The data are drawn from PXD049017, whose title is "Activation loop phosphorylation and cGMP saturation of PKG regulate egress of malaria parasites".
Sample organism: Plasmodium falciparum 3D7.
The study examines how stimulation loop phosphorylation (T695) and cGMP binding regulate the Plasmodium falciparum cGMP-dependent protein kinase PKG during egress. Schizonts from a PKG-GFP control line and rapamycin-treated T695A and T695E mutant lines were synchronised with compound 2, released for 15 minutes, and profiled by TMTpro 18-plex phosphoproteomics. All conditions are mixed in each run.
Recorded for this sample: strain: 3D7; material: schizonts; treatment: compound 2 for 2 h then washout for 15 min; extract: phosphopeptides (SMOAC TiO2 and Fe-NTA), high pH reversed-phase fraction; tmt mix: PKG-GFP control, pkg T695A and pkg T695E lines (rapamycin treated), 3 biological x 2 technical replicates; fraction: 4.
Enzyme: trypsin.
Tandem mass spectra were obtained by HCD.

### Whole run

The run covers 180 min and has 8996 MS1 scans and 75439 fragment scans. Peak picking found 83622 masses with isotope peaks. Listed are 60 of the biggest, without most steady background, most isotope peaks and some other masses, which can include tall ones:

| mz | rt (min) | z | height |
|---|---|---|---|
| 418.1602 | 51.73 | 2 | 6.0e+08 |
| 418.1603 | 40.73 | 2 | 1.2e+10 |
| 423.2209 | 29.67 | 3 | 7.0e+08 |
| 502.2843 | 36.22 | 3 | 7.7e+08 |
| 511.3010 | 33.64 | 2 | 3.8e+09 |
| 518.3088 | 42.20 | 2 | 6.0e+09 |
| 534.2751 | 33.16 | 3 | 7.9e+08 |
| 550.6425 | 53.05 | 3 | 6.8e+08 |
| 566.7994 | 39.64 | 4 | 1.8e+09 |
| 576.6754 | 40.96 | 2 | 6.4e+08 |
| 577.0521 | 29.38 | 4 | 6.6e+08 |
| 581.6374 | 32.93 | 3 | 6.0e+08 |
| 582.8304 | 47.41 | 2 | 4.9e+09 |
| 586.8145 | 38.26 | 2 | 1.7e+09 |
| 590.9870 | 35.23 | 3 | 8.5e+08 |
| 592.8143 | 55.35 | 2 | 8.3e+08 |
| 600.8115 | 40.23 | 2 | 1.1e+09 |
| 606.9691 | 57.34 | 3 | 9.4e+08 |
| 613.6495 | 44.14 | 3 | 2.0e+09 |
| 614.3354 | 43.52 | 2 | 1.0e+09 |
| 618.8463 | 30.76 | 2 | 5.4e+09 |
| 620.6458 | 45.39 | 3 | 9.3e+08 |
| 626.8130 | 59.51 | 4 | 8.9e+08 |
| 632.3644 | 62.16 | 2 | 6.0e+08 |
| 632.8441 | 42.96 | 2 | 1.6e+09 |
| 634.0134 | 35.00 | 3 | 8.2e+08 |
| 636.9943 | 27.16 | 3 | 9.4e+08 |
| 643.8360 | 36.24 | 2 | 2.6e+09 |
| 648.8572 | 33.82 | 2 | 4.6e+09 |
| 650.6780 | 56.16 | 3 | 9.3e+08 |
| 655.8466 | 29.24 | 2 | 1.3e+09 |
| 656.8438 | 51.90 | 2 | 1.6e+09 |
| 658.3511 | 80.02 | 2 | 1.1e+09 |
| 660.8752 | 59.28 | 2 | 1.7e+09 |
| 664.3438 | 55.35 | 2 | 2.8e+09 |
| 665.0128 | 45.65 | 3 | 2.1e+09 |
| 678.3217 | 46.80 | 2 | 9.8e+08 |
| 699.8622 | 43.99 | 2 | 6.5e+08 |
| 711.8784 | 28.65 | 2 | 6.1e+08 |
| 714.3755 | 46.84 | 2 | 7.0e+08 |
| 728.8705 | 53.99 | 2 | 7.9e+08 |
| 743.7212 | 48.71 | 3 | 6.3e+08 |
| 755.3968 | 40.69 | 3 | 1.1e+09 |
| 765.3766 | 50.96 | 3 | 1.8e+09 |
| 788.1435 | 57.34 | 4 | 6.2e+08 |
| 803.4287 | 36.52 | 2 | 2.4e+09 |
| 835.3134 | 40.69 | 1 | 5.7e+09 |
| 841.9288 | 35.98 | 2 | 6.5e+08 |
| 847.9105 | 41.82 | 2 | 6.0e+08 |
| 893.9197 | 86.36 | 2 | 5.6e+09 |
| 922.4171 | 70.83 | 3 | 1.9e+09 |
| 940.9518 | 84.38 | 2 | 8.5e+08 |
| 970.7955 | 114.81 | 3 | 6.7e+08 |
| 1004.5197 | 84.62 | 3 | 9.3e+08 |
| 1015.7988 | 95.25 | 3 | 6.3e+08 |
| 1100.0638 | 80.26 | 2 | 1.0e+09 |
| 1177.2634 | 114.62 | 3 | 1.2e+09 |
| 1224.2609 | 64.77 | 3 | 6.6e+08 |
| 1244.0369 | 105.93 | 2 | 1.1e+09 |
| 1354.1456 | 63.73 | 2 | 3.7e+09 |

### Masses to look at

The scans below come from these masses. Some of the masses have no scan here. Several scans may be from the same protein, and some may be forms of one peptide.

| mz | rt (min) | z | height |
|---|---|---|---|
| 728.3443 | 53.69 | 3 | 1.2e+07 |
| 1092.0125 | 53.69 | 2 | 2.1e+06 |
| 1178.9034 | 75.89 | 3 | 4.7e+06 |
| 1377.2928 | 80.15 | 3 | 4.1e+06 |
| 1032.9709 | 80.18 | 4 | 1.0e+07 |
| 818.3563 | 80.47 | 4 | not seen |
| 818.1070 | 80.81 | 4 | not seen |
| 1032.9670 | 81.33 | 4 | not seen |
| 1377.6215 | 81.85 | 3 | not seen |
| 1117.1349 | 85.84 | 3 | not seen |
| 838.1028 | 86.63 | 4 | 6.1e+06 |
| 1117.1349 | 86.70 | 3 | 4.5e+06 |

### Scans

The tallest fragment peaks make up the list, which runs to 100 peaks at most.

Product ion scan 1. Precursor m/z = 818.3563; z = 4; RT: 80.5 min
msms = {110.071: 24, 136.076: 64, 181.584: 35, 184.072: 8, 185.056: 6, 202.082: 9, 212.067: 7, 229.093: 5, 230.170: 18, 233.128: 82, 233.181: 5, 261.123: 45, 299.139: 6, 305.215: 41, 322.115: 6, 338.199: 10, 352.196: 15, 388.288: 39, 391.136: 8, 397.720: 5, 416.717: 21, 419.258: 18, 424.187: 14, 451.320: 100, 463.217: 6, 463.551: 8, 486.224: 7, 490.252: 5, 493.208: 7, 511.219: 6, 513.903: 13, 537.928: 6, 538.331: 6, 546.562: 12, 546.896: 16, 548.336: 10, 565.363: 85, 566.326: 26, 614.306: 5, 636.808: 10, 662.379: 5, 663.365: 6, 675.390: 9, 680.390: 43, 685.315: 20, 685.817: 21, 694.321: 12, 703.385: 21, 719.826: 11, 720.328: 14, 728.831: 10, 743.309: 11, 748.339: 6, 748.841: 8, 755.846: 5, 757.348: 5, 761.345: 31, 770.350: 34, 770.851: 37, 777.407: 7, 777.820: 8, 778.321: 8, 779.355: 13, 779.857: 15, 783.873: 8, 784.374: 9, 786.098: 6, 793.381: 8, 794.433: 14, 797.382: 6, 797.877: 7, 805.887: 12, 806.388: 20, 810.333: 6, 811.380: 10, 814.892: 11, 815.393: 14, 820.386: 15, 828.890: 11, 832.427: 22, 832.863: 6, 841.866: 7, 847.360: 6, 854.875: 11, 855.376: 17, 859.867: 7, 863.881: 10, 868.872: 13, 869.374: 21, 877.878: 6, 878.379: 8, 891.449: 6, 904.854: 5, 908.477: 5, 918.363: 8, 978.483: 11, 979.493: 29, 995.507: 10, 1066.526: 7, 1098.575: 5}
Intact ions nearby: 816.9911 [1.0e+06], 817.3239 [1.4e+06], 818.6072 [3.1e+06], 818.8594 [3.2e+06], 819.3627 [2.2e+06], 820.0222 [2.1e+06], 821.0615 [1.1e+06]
Top candidate: [TMTpro]-NFHEFSSHDSTVPY[Phospho]Y[Phospho]SNNN[Deamidated]NK[TMTpro] (prob. 0.80); another sequence or form (prob. 0.20)
Explained peaks: imm. H (110.071), imm. Y (136.076), intact tag (305.215), b3++ (352.196), y4++ (397.720), b4++ (416.717), b1 (419.258), y1 (451.320), b5++ (490.252), a2 (538.331), y2-NH3 (548.336), y2 (565.363), b2 (566.326), b8-H2O++ (636.808), y3-H2O (662.379), y3-NH3 (663.365), a3 (675.390), y3 (680.390), b9-H2O++ (694.321), b3 (703.385), y4-NH3 (777.407), y4 (794.433), b4-NH3 (815.393), b4 (832.427), y5-NH3 (891.449), y5 (908.477), y6-NH3 (978.483), b5 (979.493), y6 (995.507), b6 (1066.526)

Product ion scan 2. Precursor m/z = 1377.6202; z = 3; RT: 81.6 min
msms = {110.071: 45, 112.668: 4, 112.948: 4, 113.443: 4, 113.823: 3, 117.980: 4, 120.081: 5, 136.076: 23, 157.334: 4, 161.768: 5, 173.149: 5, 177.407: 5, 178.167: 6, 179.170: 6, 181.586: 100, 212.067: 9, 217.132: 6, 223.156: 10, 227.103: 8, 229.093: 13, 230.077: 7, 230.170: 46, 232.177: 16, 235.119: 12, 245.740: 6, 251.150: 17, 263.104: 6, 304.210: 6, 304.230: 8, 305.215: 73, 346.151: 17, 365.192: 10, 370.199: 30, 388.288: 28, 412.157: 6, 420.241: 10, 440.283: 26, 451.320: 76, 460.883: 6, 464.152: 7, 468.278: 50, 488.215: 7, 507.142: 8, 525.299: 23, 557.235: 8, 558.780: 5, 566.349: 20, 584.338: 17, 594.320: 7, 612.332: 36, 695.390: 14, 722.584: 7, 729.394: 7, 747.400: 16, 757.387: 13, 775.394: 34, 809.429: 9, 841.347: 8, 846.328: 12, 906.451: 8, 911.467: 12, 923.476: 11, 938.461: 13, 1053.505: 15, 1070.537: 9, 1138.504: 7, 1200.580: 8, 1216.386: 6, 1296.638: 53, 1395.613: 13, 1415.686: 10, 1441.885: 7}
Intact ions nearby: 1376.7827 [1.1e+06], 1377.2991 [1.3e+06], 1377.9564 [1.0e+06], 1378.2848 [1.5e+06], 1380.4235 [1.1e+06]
Top candidate: [TMTpro]-YGSYYNNNDIS[Phospho]NSNNNN[Deamidated]IHLHPEFNNEDK[TMTpro] with an M+1 precursor (prob. 0.15); [TMTpro]-YGSYYNNNDIS[Phospho]NSNN[Deamidated]NNIHLHPEFNNEDK[TMTpro] with an M+1 precursor (prob. 0.15); [TMTpro]-YGSYYNNNDIS[Phospho]NSNNN[Deamidated]NIHLHPEFNNEDK[TMTpro] with an M+1 precursor (prob. 0.15); [TMTpro]-YGSYYNNNDIS[Phospho]NSN[Deamidated]NNNIHLHPEFNNEDK[TMTpro] with an M+1 precursor (prob. 0.15); another sequence or form (prob. 0.40)
Explained peaks under the best match: imm. H (110.071), imm. F (120.081), imm. Y (136.076), int IH-CO (223.156), int PE (227.103), int NN (229.093), int ND (230.077), int HP (235.119), int IH (251.150), intact tag (305.215), a1 (440.283), y1 (451.320), b1 (468.278), int PEFN (488.215), b2 (525.299), y2 (566.349), a3 (584.338), b3-H2O (594.320), b3 (612.332), y3 (695.390), a4 (747.400), b4-H2O (757.387), b4 (775.394), y4 (809.429), y5-NH3 (906.451), y5 (923.476), b5 (938.461), y6 (1070.537), y8 (1296.638), b9 (1395.613), y9-H2O (1415.686)

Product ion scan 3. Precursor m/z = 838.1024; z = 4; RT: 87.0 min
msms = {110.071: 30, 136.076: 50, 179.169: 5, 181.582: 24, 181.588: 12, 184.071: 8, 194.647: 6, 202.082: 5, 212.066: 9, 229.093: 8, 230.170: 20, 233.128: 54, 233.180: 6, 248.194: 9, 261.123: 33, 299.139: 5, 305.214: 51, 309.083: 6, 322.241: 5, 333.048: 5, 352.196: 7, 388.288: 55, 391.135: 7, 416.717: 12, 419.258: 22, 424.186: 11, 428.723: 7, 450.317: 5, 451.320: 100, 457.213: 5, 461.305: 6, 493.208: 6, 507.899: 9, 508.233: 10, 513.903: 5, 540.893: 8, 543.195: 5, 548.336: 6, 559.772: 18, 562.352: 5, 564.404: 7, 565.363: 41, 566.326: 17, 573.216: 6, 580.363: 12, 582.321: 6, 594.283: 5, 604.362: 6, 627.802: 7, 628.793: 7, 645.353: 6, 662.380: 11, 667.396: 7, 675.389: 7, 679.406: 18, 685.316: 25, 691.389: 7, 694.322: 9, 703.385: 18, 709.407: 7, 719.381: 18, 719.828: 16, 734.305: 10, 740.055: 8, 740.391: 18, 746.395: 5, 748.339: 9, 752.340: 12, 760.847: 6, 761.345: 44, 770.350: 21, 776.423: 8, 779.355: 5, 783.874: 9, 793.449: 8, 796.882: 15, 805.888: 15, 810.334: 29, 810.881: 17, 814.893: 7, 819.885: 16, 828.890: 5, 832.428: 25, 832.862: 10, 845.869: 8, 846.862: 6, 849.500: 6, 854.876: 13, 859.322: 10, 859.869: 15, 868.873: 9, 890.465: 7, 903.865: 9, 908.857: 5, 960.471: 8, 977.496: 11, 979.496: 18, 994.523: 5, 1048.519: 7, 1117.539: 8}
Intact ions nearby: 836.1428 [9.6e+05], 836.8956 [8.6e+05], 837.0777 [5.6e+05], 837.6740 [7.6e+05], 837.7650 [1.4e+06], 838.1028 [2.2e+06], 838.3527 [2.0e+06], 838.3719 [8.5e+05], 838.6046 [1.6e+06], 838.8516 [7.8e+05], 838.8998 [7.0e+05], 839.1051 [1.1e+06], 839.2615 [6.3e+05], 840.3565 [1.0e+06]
Top candidate: [TMTpro]-NFHEFS[Phospho]S[Phospho]HDS[Phospho]TVPYYSNNNNK[TMTpro] (prob. 0.20); [TMTpro]-NFHEFS[Phospho]S[Phospho]HDSTVPY[Phospho]YSNNNNK[TMTpro] (prob. 0.15); [TMTpro]-NFHEFS[Phospho]S[Phospho]HDST[Phospho]VPYYSNNNNK[TMTpro] (prob. 0.10); [TMTpro]-NFHEFS[Phospho]S[Phospho]HDSTVPYY[Phospho]SNNNNK[TMTpro] (prob. 0.05); another sequence or form (prob. 0.50)
Explained peaks under the best match: imm. H (110.071), imm. Y (136.076), intact tag (305.214), b3++ (352.196), b4++ (416.717), b1 (419.258), int PYY (424.186), y1 (451.320), y2-NH3 (548.336), y2 (565.363), b2 (566.326), y3-NH3 (662.380), a3 (675.389), y3 (679.406), b3 (703.385), b9-H3PO4++ (734.305), y4-NH3 (776.423), y4 (793.449), b4 (832.428), y5-NH3 (890.465), y6-NH3 (977.496), b5 (979.496), y6 (994.523), b6-H3PO4 (1048.519)

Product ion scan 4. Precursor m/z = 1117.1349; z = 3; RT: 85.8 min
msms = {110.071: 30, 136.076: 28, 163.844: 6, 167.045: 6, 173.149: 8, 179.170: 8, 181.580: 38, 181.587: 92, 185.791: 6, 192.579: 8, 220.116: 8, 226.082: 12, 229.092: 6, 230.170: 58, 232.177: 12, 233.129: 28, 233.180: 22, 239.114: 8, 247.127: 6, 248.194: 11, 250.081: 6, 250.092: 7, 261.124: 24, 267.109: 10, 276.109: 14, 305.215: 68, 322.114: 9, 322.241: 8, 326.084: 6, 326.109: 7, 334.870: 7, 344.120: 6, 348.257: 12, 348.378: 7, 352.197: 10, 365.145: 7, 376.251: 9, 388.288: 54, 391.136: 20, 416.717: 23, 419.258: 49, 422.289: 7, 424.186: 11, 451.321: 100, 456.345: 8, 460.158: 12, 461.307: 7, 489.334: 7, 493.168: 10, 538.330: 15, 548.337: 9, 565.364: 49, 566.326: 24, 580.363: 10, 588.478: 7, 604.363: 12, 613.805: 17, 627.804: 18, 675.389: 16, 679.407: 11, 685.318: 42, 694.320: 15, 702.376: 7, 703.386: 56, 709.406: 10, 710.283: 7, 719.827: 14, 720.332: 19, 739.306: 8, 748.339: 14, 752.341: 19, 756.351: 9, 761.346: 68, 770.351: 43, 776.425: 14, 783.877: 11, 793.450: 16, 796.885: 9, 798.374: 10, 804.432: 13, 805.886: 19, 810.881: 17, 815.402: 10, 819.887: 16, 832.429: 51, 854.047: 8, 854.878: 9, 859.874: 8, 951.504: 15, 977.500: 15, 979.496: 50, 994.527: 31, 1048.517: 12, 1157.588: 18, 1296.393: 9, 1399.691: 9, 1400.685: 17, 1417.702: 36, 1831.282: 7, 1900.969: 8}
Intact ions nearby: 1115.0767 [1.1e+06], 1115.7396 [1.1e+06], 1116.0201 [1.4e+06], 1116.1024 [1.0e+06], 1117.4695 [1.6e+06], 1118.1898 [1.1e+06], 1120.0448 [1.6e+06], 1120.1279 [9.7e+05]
Top candidate: [TMTpro]-NFHEFS[Phospho]SHDS[Phospho]T[Phospho]VPYYSNNNNK[TMTpro] (prob. 0.55); [TMTpro]-NFHEFSS[Phospho]HDS[Phospho]T[Phospho]VPYYSNNNNK[TMTpro] (prob. 0.30); [TMTpro]-NFHEFS[Phospho]S[Phospho]HDS[Phospho]TVPYYSNNNNK[TMTpro] (prob. 0.05)
Explained peaks under the best match: imm. H (110.071), imm. Y (136.076), intact tag (305.215), b3++ (352.197), int YSN (365.145), b4++ (416.717), b1 (419.258), int PYY (424.186), y1 (451.321), a2 (538.330), y2-NH3 (548.337), y2 (565.364), b2 (566.326), a3 (675.389), y3 (679.407), b9-H3PO4++ (694.320), b3 (703.386), int PYYSNN (739.306), y4-NH3 (776.425), y4 (793.450), a4 (804.432), b4-NH3 (815.402), b4 (832.429), a5 (951.504), y6-NH3 (977.500), b5 (979.496), y6 (994.527), b6-H3PO4 (1048.517), y7 (1157.588), y9-H2O (1399.691), y9-NH3 (1400.685), y9 (1417.702)

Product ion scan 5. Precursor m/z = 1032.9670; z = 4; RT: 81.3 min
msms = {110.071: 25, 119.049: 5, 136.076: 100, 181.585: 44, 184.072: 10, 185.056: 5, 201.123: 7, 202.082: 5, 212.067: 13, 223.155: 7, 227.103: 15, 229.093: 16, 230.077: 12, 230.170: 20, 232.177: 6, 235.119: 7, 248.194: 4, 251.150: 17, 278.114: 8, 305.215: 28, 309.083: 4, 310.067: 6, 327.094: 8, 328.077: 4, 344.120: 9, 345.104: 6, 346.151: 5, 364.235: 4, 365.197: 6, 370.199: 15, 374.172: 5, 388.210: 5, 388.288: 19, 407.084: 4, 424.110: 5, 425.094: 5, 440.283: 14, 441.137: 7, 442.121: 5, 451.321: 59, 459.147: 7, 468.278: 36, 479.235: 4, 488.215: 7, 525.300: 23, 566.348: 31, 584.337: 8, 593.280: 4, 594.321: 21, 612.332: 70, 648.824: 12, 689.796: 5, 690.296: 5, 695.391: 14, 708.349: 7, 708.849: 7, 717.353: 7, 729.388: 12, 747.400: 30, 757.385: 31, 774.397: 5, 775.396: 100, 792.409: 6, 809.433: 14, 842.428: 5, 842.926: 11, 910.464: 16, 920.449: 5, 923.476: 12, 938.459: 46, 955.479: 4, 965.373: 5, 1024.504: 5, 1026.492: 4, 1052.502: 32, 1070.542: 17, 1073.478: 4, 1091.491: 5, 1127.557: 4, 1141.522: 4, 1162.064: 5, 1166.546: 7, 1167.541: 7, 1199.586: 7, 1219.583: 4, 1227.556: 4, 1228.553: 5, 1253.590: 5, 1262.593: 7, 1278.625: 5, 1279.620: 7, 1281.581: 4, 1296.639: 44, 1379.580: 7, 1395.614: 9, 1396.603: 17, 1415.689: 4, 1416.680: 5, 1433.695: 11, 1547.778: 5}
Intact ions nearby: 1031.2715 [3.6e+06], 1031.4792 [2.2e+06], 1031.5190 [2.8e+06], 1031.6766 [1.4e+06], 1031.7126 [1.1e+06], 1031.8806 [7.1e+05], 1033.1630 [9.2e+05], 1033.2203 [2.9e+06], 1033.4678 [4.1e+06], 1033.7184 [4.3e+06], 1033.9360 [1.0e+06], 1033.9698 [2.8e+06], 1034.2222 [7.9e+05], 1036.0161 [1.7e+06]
Top candidate: [TMTpro]-YGSYYNNNDIS[Phospho]NSNNNNIHLHPEFNNEDK[TMTpro] (prob. 0.55); [TMTpro]-YGSYYNNNDISNS[Phospho]NNNNIHLHPEFNNEDK[TMTpro] (prob. 0.45)
Explained peaks under the best match: imm. H (110.071), imm. Y (136.076), int NS-H2O (184.072), int NS (202.082), int IH-CO (223.155), int PE (227.103), int NN (229.093), int ND (230.077), int HP (235.119), int IH (251.150), int YN (278.114), intact tag (305.215), int NND (344.120), int IHL (364.235), int PEF (374.172), int HLH (388.210), a1 (440.283), y1 (451.321), b1 (468.278), int NNIH (479.235), int PEFN (488.215), b2 (525.300), y2 (566.348), a3 (584.337), b3-H2O (594.321), b3 (612.332), y8++ (648.824), y3 (695.391), y9-H2O++ (708.349), y9-H2O++ 13C (708.849), y9++ (717.353), a4 (747.400), b4-H2O (757.385), b4 (775.396), y4-NH3 (792.409), y4 (809.433), y11++ (842.428), y11++ 13C (842.926), a5 (910.464), b5-H2O (920.449), y5 (923.476), b5 (938.459), a6 (1024.504), b6 (1052.502), y6 (1070.542), y17-NH3++ (1162.064), b7 (1166.546), b7 13C (1167.541), y7 (1199.586), y8-H2O (1278.625), y8-NH3 (1279.620), y8 (1296.639), b9 (1395.614), y9-H2O (1415.689), y9-NH3 (1416.680), y9 (1433.695)

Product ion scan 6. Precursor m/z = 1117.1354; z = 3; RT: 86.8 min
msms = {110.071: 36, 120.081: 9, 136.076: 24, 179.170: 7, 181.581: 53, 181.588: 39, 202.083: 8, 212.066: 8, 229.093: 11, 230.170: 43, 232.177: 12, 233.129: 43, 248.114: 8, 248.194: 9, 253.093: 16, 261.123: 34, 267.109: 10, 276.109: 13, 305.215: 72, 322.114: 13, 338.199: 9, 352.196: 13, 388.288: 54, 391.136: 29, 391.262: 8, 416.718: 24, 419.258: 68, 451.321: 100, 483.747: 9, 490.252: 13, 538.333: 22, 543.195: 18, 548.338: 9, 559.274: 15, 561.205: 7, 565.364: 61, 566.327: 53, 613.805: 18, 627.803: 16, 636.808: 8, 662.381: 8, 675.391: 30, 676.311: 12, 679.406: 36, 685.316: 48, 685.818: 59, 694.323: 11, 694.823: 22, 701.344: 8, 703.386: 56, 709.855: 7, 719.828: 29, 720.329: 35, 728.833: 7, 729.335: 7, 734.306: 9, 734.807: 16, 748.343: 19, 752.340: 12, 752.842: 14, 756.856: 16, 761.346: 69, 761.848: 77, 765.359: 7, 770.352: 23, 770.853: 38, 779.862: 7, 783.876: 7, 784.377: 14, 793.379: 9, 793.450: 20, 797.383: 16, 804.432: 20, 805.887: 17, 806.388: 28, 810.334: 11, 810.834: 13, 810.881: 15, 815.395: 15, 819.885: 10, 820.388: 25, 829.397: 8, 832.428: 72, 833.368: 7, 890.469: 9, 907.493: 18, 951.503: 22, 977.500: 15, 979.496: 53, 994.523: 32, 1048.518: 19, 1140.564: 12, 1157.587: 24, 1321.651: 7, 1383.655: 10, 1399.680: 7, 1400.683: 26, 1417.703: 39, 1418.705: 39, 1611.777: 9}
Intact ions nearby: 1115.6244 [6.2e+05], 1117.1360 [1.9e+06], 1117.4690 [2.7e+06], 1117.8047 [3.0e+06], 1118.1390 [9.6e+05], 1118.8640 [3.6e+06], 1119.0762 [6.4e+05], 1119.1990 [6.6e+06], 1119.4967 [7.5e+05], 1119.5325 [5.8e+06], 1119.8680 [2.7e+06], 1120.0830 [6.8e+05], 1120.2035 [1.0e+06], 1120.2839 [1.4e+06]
Top candidate: [TMTpro]-NFHEFS[Phospho]SHDS[Phospho]T[Phospho]VPYYSNNNNK[TMTpro] (prob. 0.35); [TMTpro]-NFHEFSS[Phospho]HDS[Phospho]T[Phospho]VPYYSNNNNK[TMTpro] (prob. 0.30); [TMTpro]-NFHEFS[Phospho]S[Phospho]HDS[Phospho]TVPYYSNNNNK[TMTpro] (prob. 0.10); another sequence or form (prob. 0.25)
Explained peaks under the best match: imm. H (110.071), imm. F (120.081), imm. Y (136.076), int SN (202.083), int NN (229.093), int PY-CO (233.129), int HD (253.093), int PY (261.123), int HE (267.109), intact tag (305.215), b3++ (352.196), a1 (391.262), b4++ (416.718), b1 (419.258), y1 (451.321), b5++ (490.252), a2 (538.333), y2-NH3 (548.338), y2 (565.364), b2 (566.327), b8-H3PO4++ (636.808), y3-NH3 (662.381), a3 (675.391), y3 (679.406), b9-H3PO4++ (694.323), b3 (703.386), b9-H2O++ (734.306), b9-H2O++ 13C (734.807), y4 (793.450), a4 (804.432), b4-NH3 (815.395), b4 (832.428), y5-NH3 (890.469), y5 (907.493), a5 (951.503), y6-NH3 (977.500), b5 (979.496), y6 (994.523), b6-H3PO4 (1048.518), y7-NH3 (1140.564), y7 (1157.587), y9-NH3 (1400.683), y9 (1417.703), y9 13C (1418.705)

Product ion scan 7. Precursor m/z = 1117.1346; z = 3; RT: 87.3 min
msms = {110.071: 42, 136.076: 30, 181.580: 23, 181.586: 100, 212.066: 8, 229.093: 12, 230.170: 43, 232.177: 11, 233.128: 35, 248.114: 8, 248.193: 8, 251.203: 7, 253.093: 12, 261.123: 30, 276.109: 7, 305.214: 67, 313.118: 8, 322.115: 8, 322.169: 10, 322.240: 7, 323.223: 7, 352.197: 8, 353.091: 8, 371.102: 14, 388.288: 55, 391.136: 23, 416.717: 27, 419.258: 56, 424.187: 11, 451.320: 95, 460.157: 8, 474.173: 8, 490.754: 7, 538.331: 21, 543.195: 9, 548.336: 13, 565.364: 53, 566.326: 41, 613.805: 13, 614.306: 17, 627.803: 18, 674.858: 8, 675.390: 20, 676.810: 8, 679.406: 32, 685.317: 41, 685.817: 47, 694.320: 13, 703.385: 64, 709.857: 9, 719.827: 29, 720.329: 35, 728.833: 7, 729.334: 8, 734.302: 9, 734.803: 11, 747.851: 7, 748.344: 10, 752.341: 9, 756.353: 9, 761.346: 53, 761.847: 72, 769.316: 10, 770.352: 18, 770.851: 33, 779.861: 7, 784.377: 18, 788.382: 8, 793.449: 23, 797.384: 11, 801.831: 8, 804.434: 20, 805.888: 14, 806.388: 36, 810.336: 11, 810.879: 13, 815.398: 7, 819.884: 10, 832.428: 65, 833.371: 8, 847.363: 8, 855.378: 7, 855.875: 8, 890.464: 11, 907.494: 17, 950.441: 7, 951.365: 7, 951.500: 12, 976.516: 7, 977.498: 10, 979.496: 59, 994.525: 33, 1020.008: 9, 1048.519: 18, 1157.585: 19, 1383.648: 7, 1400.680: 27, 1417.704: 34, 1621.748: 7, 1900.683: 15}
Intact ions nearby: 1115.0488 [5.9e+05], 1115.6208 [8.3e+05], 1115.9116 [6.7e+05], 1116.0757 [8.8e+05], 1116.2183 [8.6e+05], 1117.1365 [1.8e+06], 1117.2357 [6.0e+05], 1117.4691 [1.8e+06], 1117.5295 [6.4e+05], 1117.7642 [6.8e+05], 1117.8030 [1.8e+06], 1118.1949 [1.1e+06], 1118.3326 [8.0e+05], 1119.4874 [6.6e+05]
Top candidate: [TMTpro]-NFHEFS[Phospho]SHDS[Phospho]T[Phospho]VPYYSNNNNK[TMTpro] (prob. 0.30); [TMTpro]-NFHEFS[Phospho]S[Phospho]HDS[Phospho]TVPYYSNNNNK[TMTpro] (prob. 0.30); [TMTpro]-NFHEFSS[Phospho]HDS[Phospho]T[Phospho]VPYYSNNNNK[TMTpro] (prob. 0.20); [TMTpro]-NFHEFS[Phospho]S[Phospho]HDST[Phospho]VPYYSNNNNK[TMTpro] (prob. 0.10)
Explained peaks under the best match: imm. H (110.071), imm. Y (136.076), int NN (229.093), int PY-CO (233.128), int HD (253.093), int PY (261.123), intact tag (305.214), b3++ (352.197), b4++ (416.717), b1 (419.258), int PYY (424.187), y1 (451.320), a2 (538.331), y2-NH3 (548.336), y2 (565.364), b2 (566.326), a3 (675.390), y3 (679.406), b9-H3PO4++ (694.320), b3 (703.385), b9-H2O++ (734.302), b9-NH3++ (734.803), y4 (793.449), a4 (804.434), b4-NH3 (815.398), b4 (832.428), y5-NH3 (890.464), y5 (907.494), a5 (951.500), y6-H2O (976.516), y6-NH3 (977.498), b5 (979.496), y6 (994.525), b6-H3PO4 (1048.519), y7 (1157.585), y9-NH3 (1400.680), y9 (1417.704)

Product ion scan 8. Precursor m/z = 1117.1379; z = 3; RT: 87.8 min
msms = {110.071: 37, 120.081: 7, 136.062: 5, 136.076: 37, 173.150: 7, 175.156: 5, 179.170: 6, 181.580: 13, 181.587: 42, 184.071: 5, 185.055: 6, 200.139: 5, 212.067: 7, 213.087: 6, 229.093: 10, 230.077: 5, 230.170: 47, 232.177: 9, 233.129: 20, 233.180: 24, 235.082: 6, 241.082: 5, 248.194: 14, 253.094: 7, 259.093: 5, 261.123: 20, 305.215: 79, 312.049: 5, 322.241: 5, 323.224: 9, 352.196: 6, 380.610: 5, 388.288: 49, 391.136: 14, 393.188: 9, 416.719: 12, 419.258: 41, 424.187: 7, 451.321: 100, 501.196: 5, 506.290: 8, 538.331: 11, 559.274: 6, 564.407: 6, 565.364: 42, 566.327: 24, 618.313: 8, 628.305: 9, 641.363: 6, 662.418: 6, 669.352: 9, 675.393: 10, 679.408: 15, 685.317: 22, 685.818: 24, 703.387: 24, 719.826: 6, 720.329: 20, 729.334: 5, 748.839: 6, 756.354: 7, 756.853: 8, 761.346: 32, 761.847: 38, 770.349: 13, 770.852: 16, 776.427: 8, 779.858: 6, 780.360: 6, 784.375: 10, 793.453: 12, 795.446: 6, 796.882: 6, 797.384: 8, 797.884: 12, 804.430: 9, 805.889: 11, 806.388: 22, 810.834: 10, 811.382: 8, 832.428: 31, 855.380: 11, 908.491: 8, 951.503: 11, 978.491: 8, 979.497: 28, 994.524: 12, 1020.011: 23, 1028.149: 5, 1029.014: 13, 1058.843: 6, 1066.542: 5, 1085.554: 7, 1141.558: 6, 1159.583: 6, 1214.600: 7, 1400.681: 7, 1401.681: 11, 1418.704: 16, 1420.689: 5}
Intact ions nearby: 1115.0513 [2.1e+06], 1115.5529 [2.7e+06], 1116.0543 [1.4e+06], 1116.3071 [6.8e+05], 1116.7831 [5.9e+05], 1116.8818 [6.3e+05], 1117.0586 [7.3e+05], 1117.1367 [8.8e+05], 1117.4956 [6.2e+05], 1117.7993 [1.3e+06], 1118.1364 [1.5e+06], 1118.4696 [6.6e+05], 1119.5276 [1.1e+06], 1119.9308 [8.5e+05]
Top candidate: [TMTpro]-NFHEFSS[Phospho]HDSTVPY[Phospho]Y[Phospho]SNNNNK[TMTpro] (prob. 0.10); [TMTpro]-NFHEFSS[Phospho]HDS[Phospho]T[Phospho]VPYYSNNNNK[TMTpro] (prob. 0.10); [TMTpro]-NFHEFSS[Phospho]HDS[Phospho]TVPY[Phospho]YSNNNNK[TMTpro] (prob. 0.10); [TMTpro]-NFHEFSS[Phospho]HDS[Phospho]TVPYY[Phospho]SNNNNK[TMTpro] (prob. 0.10); another sequence or form (prob. 0.60)
Explained peaks under the best match: imm. H (110.071), imm. F (120.081), imm. Y (136.076), intact tag (305.215), b3++ (352.196), b4++ (416.719), b1 (419.258), y1 (451.321), a2 (538.331), y2 (565.364), b2 (566.327), a3 (675.393), y3 (679.408), b3 (703.387), y4-NH3 (776.427), y4 (793.453), a4 (804.430), b4 (832.428), a5 (951.503), b5 (979.497), y6 (994.524)

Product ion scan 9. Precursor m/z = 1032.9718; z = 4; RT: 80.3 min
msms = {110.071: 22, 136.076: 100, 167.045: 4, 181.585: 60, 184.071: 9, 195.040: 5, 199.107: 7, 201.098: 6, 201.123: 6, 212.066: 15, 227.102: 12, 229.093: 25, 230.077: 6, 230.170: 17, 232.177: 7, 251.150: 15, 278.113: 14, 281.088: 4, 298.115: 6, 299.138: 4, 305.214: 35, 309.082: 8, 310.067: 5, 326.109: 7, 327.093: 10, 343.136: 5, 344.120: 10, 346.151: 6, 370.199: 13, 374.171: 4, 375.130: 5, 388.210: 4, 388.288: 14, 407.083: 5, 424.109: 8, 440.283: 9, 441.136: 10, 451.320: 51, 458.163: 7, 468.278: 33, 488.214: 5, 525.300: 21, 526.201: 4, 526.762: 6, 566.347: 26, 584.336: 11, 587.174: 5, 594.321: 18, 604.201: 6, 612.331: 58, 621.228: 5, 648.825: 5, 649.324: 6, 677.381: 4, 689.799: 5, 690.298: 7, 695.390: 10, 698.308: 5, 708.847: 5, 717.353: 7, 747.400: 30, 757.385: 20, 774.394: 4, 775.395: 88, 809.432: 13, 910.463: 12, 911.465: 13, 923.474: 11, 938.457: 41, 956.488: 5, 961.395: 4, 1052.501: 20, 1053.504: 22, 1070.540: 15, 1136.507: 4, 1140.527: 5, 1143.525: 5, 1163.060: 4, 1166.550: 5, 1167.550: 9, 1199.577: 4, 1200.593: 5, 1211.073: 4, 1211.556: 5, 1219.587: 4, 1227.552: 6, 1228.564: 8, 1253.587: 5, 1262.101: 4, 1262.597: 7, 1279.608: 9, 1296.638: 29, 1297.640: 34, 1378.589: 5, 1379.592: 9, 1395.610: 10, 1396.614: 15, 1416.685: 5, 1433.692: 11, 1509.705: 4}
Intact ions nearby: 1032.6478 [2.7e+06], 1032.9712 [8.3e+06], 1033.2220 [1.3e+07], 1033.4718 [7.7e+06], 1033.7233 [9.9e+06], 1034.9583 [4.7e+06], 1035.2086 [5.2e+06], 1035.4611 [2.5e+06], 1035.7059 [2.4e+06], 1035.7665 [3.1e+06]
Top candidate: [TMTpro]-YGSYYNNNDIS[Phospho]NSNNNNIHLHPEFNNEDK[TMTpro] (prob. 0.55); [TMTpro]-YGSYYNNNDISNS[Phospho]NNNNIHLHPEFNNEDK[TMTpro] (prob. 0.45)
Explained peaks under the best match: imm. H (110.071), imm. Y (136.076), int PE-CO (199.107), int NN-CO (201.098), int PE (227.102), int NN (229.093), int ND (230.077), int IH (251.150), int YN (278.113), int IS[Phospho] (281.088), intact tag (305.214), int NNN (343.136), int NND (344.120), int PEF (374.171), int HLH (388.210), a1 (440.283), y1 (451.320), int NNND (458.163), b1 (468.278), int PEFN (488.214), b2 (525.300), y2 (566.347), a3 (584.336), b3-H2O (594.321), b3 (612.331), y8++ (648.825), y8++ 13C (649.324), y3-H2O (677.381), y3 (695.390), y9++ (717.353), a4 (747.400), b4-H2O (757.385), b4 (775.395), y4 (809.432), a5 (910.463), a5 13C (911.465), y5 (923.474), b5 (938.457), b6 (1052.501), b6 13C (1053.504), y6 (1070.540), b7 (1166.550), y7 (1199.577), y19-H3PO4++ (1262.101), y19-H3PO4++ 13C (1262.597), y8-NH3 (1279.608), y8 (1296.638), y8 13C (1297.640), b9-NH3 (1378.589), b9 (1395.610), b9 13C (1396.614), y9 (1433.692)

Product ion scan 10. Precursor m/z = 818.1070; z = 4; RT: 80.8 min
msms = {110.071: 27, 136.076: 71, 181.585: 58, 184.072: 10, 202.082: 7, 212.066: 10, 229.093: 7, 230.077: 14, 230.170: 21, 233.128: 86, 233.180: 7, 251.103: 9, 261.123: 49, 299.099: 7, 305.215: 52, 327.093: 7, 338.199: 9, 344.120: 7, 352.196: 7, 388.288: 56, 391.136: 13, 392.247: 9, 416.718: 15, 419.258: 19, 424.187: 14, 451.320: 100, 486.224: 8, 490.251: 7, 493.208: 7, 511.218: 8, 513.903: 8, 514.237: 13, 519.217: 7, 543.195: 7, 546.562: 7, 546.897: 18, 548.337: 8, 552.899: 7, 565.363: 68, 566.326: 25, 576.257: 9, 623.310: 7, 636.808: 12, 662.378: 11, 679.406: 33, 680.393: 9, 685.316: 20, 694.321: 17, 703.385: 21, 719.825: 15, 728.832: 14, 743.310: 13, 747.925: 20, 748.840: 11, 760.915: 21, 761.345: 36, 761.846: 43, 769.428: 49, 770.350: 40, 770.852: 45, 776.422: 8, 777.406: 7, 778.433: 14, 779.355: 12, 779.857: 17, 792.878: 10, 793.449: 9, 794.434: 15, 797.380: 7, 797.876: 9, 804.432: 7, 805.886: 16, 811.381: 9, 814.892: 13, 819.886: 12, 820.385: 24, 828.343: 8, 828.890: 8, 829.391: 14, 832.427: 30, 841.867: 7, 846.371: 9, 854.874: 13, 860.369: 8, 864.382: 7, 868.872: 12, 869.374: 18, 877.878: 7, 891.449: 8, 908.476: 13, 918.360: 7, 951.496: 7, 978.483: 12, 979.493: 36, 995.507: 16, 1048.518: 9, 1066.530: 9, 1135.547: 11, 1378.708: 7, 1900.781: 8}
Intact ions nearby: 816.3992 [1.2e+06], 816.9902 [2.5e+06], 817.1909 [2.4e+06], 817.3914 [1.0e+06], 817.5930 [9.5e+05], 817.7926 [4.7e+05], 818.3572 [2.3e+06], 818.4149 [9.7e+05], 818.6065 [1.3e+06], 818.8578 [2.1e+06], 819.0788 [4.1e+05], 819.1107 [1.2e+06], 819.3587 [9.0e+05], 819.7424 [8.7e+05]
Top candidate: [TMTpro]-NFHEFSS[Phospho]HDS[Phospho]TVPYYSNNNNK[TMTpro] (prob. 0.50); [TMTpro]-NFHEFSS[Phospho]HDST[Phospho]VPYYSNNNNK[TMTpro] (prob. 0.30); another sequence or form (prob. 0.20)
Explained peaks under the best match: imm. H (110.071), imm. Y (136.076), intact tag (305.215), b3++ (352.196), b4++ (416.718), b1 (419.258), int PYY (424.187), y1 (451.320), b5++ (490.251), int PYYS (511.218), y2-NH3 (548.337), y2 (565.363), b2 (566.326), b8-H3PO4++ (636.808), y3-NH3 (662.378), y3 (679.406), b9-H3PO4++ (694.321), b3 (703.385), b9++ (743.310), y4-NH3 (776.422), y4 (793.449), a4 (804.432), b11-H3PO4++ (828.343), b4 (832.427), b12-H3PO4++ (877.878), b12-NH3++ (918.360), a5 (951.496), b5 (979.493), b6-H2O (1048.518), b6 (1066.530), b7-H3PO4 (1135.547)

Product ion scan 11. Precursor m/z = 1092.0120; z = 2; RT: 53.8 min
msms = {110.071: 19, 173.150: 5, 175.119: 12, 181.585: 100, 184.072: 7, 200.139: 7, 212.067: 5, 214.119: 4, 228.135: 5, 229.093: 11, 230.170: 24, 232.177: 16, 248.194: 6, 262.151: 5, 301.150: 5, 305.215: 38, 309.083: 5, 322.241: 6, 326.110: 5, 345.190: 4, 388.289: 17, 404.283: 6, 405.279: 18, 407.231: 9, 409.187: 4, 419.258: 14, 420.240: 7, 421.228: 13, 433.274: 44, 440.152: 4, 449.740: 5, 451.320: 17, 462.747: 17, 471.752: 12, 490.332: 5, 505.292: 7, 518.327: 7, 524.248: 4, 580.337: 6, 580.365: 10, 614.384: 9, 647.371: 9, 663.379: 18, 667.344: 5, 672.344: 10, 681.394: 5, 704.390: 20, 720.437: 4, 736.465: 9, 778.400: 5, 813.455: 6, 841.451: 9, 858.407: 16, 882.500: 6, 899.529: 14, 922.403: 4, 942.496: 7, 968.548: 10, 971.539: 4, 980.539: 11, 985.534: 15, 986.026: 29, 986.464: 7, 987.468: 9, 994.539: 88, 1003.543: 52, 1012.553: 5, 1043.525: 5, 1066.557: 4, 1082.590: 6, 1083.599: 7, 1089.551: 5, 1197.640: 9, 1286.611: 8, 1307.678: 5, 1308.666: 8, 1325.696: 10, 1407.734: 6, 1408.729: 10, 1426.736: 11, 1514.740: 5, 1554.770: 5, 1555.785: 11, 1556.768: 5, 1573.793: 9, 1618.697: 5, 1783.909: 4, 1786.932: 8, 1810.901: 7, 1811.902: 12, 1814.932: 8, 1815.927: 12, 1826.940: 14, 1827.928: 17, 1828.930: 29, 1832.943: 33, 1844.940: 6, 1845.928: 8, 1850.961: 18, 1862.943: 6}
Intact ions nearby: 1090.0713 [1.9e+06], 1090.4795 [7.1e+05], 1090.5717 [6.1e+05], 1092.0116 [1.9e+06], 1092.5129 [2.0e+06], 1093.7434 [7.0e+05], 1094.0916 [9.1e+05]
Top candidate: [TMTpro]-QFT[Phospho]QNNS[Phospho]YREK[TMTpro] (prob. 0.90)
Explained peaks: intact tag (305.215), a1 (405.279), b1 (433.274), y1 (451.320), b2 (580.337), y2 (580.365), b3-H3PO4 (663.379), y3 (736.465), y4-NH3 (882.500), y4 (899.529), y5-H3PO4 (968.548), y6-H3PO4 (1082.590), y6-H3PO4 13C (1083.599)

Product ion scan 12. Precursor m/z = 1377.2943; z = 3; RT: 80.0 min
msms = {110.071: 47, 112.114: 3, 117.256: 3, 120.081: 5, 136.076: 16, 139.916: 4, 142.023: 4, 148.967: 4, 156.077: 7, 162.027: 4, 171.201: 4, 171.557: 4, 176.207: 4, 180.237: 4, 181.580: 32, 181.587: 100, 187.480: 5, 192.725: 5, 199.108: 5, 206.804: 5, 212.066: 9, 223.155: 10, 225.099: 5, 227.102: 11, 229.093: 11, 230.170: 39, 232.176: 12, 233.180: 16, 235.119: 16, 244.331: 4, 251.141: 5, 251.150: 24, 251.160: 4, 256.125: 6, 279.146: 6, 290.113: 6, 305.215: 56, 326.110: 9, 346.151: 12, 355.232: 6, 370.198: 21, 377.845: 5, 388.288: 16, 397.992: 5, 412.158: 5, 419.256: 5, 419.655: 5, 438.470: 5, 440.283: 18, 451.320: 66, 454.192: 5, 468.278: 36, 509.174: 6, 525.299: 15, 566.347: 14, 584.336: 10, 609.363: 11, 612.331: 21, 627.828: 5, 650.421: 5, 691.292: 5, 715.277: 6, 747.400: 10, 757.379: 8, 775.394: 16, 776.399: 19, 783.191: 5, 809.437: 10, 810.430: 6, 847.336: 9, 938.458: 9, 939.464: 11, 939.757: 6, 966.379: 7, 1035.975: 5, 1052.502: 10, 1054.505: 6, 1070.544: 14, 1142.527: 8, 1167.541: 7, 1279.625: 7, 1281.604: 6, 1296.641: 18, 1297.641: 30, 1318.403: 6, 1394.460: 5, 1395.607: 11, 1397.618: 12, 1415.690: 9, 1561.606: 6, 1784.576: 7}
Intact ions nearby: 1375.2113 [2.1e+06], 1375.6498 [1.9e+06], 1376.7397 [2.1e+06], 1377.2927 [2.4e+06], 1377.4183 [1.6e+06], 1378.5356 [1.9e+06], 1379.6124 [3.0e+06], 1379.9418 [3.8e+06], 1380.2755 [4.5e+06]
Top candidate: [TMTpro]-YGSYYNNNDIS[Phospho]NSNNNNIHLHPEFNNEDK[TMTpro] with an M+1 precursor (prob. 0.45); [TMTpro]-YGSYYNNNDISNS[Phospho]NNNNIHLHPEFNNEDK[TMTpro] with an M+1 precursor (prob. 0.35); another sequence or form (prob. 0.20)
Explained peaks under the best match: imm. H (110.071), imm. F (120.081), imm. Y (136.076), intact tag (305.215), a1 (440.283), y1 (451.320), b1 (468.278), b2 (525.299), y2 (566.347), a3 (584.336), b3 (612.331), a4 (747.400), b4-H2O (757.379), b4 (775.394), b4 13C (776.399), y4 (809.437), b5 (938.458), b5 13C (939.464), b6 (1052.502), y6 (1070.544), y8-NH3 (1279.625), y8 (1296.641), y8 13C (1297.641), b9 (1395.607), y9-H2O (1415.690)

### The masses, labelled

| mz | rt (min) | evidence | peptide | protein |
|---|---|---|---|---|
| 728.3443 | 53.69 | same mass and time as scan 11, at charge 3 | [TMTpro]-QFT[Phospho]QNNS[Phospho]YREK[TMTpro] | Clathrin heavy chain (Q8I5L6) |
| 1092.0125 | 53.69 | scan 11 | [TMTpro]-QFT[Phospho]QNNS[Phospho]YREK[TMTpro] | Clathrin heavy chain (Q8I5L6) |
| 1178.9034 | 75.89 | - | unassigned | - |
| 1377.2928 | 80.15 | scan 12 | [TMTpro]-YGSYYNNNDIS[Phospho]NSNNNNIHLHPEFNNEDK[TMTpro] with an M+1 precursor (only a guess) | Clathrin heavy chain (Q8I5L6), if the peptide is right |
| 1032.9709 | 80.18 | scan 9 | [TMTpro]-YGSYYNNNDIS[Phospho]NSNNNNIHLHPEFNNEDK[TMTpro] (site uncertain) | Clathrin heavy chain (Q8I5L6) |
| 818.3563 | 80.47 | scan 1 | [TMTpro]-NFHEFSSHDSTVPY[Phospho]Y[Phospho]SNNN[Deamidated]NK[TMTpro] (uncertain) | Clathrin heavy chain (Q8I5L6), if the peptide is right |
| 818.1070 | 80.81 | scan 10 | [TMTpro]-NFHEFSS[Phospho]HDS[Phospho]TVPYYSNNNNK[TMTpro] (uncertain) | Clathrin heavy chain (Q8I5L6), if the peptide is right |
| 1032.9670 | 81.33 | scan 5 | [TMTpro]-YGSYYNNNDIS[Phospho]NSNNNNIHLHPEFNNEDK[TMTpro] (site uncertain) | Clathrin heavy chain (Q8I5L6) |
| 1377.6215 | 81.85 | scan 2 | [TMTpro]-YGSYYNNNDIS[Phospho]NSNNNN[Deamidated]IHLHPEFNNEDK[TMTpro] with an M+1 precursor (only a guess) | Clathrin heavy chain (Q8I5L6), if the peptide is right |
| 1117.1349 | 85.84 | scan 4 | [TMTpro]-NFHEFS[Phospho]SHDS[Phospho]T[Phospho]VPYYSNNNNK[TMTpro] (site uncertain) | Clathrin heavy chain (Q8I5L6) |
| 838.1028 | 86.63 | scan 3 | [TMTpro]-NFHEFS[Phospho]S[Phospho]HDS[Phospho]TVPYYSNNNNK[TMTpro] (only a guess) | Clathrin heavy chain (Q8I5L6), if the peptide is right |
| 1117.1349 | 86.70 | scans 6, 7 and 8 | [TMTpro]-NFHEFS[Phospho]SHDS[Phospho]T[Phospho]VPYYSNNNNK[TMTpro] (only a guess) | Clathrin heavy chain (Q8I5L6), if the peptide is right |

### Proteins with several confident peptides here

- Scans 4, 5, 7, 9 and 11: 3 peptides of Clathrin heavy chain (PF3D7_1219100, Q8I5L6). These scans cover residues 1306-1326 and 1344-1383 of its 1997 residues. Scans 1, 2, 3, 6, 8, 10 and 12 may belong here too.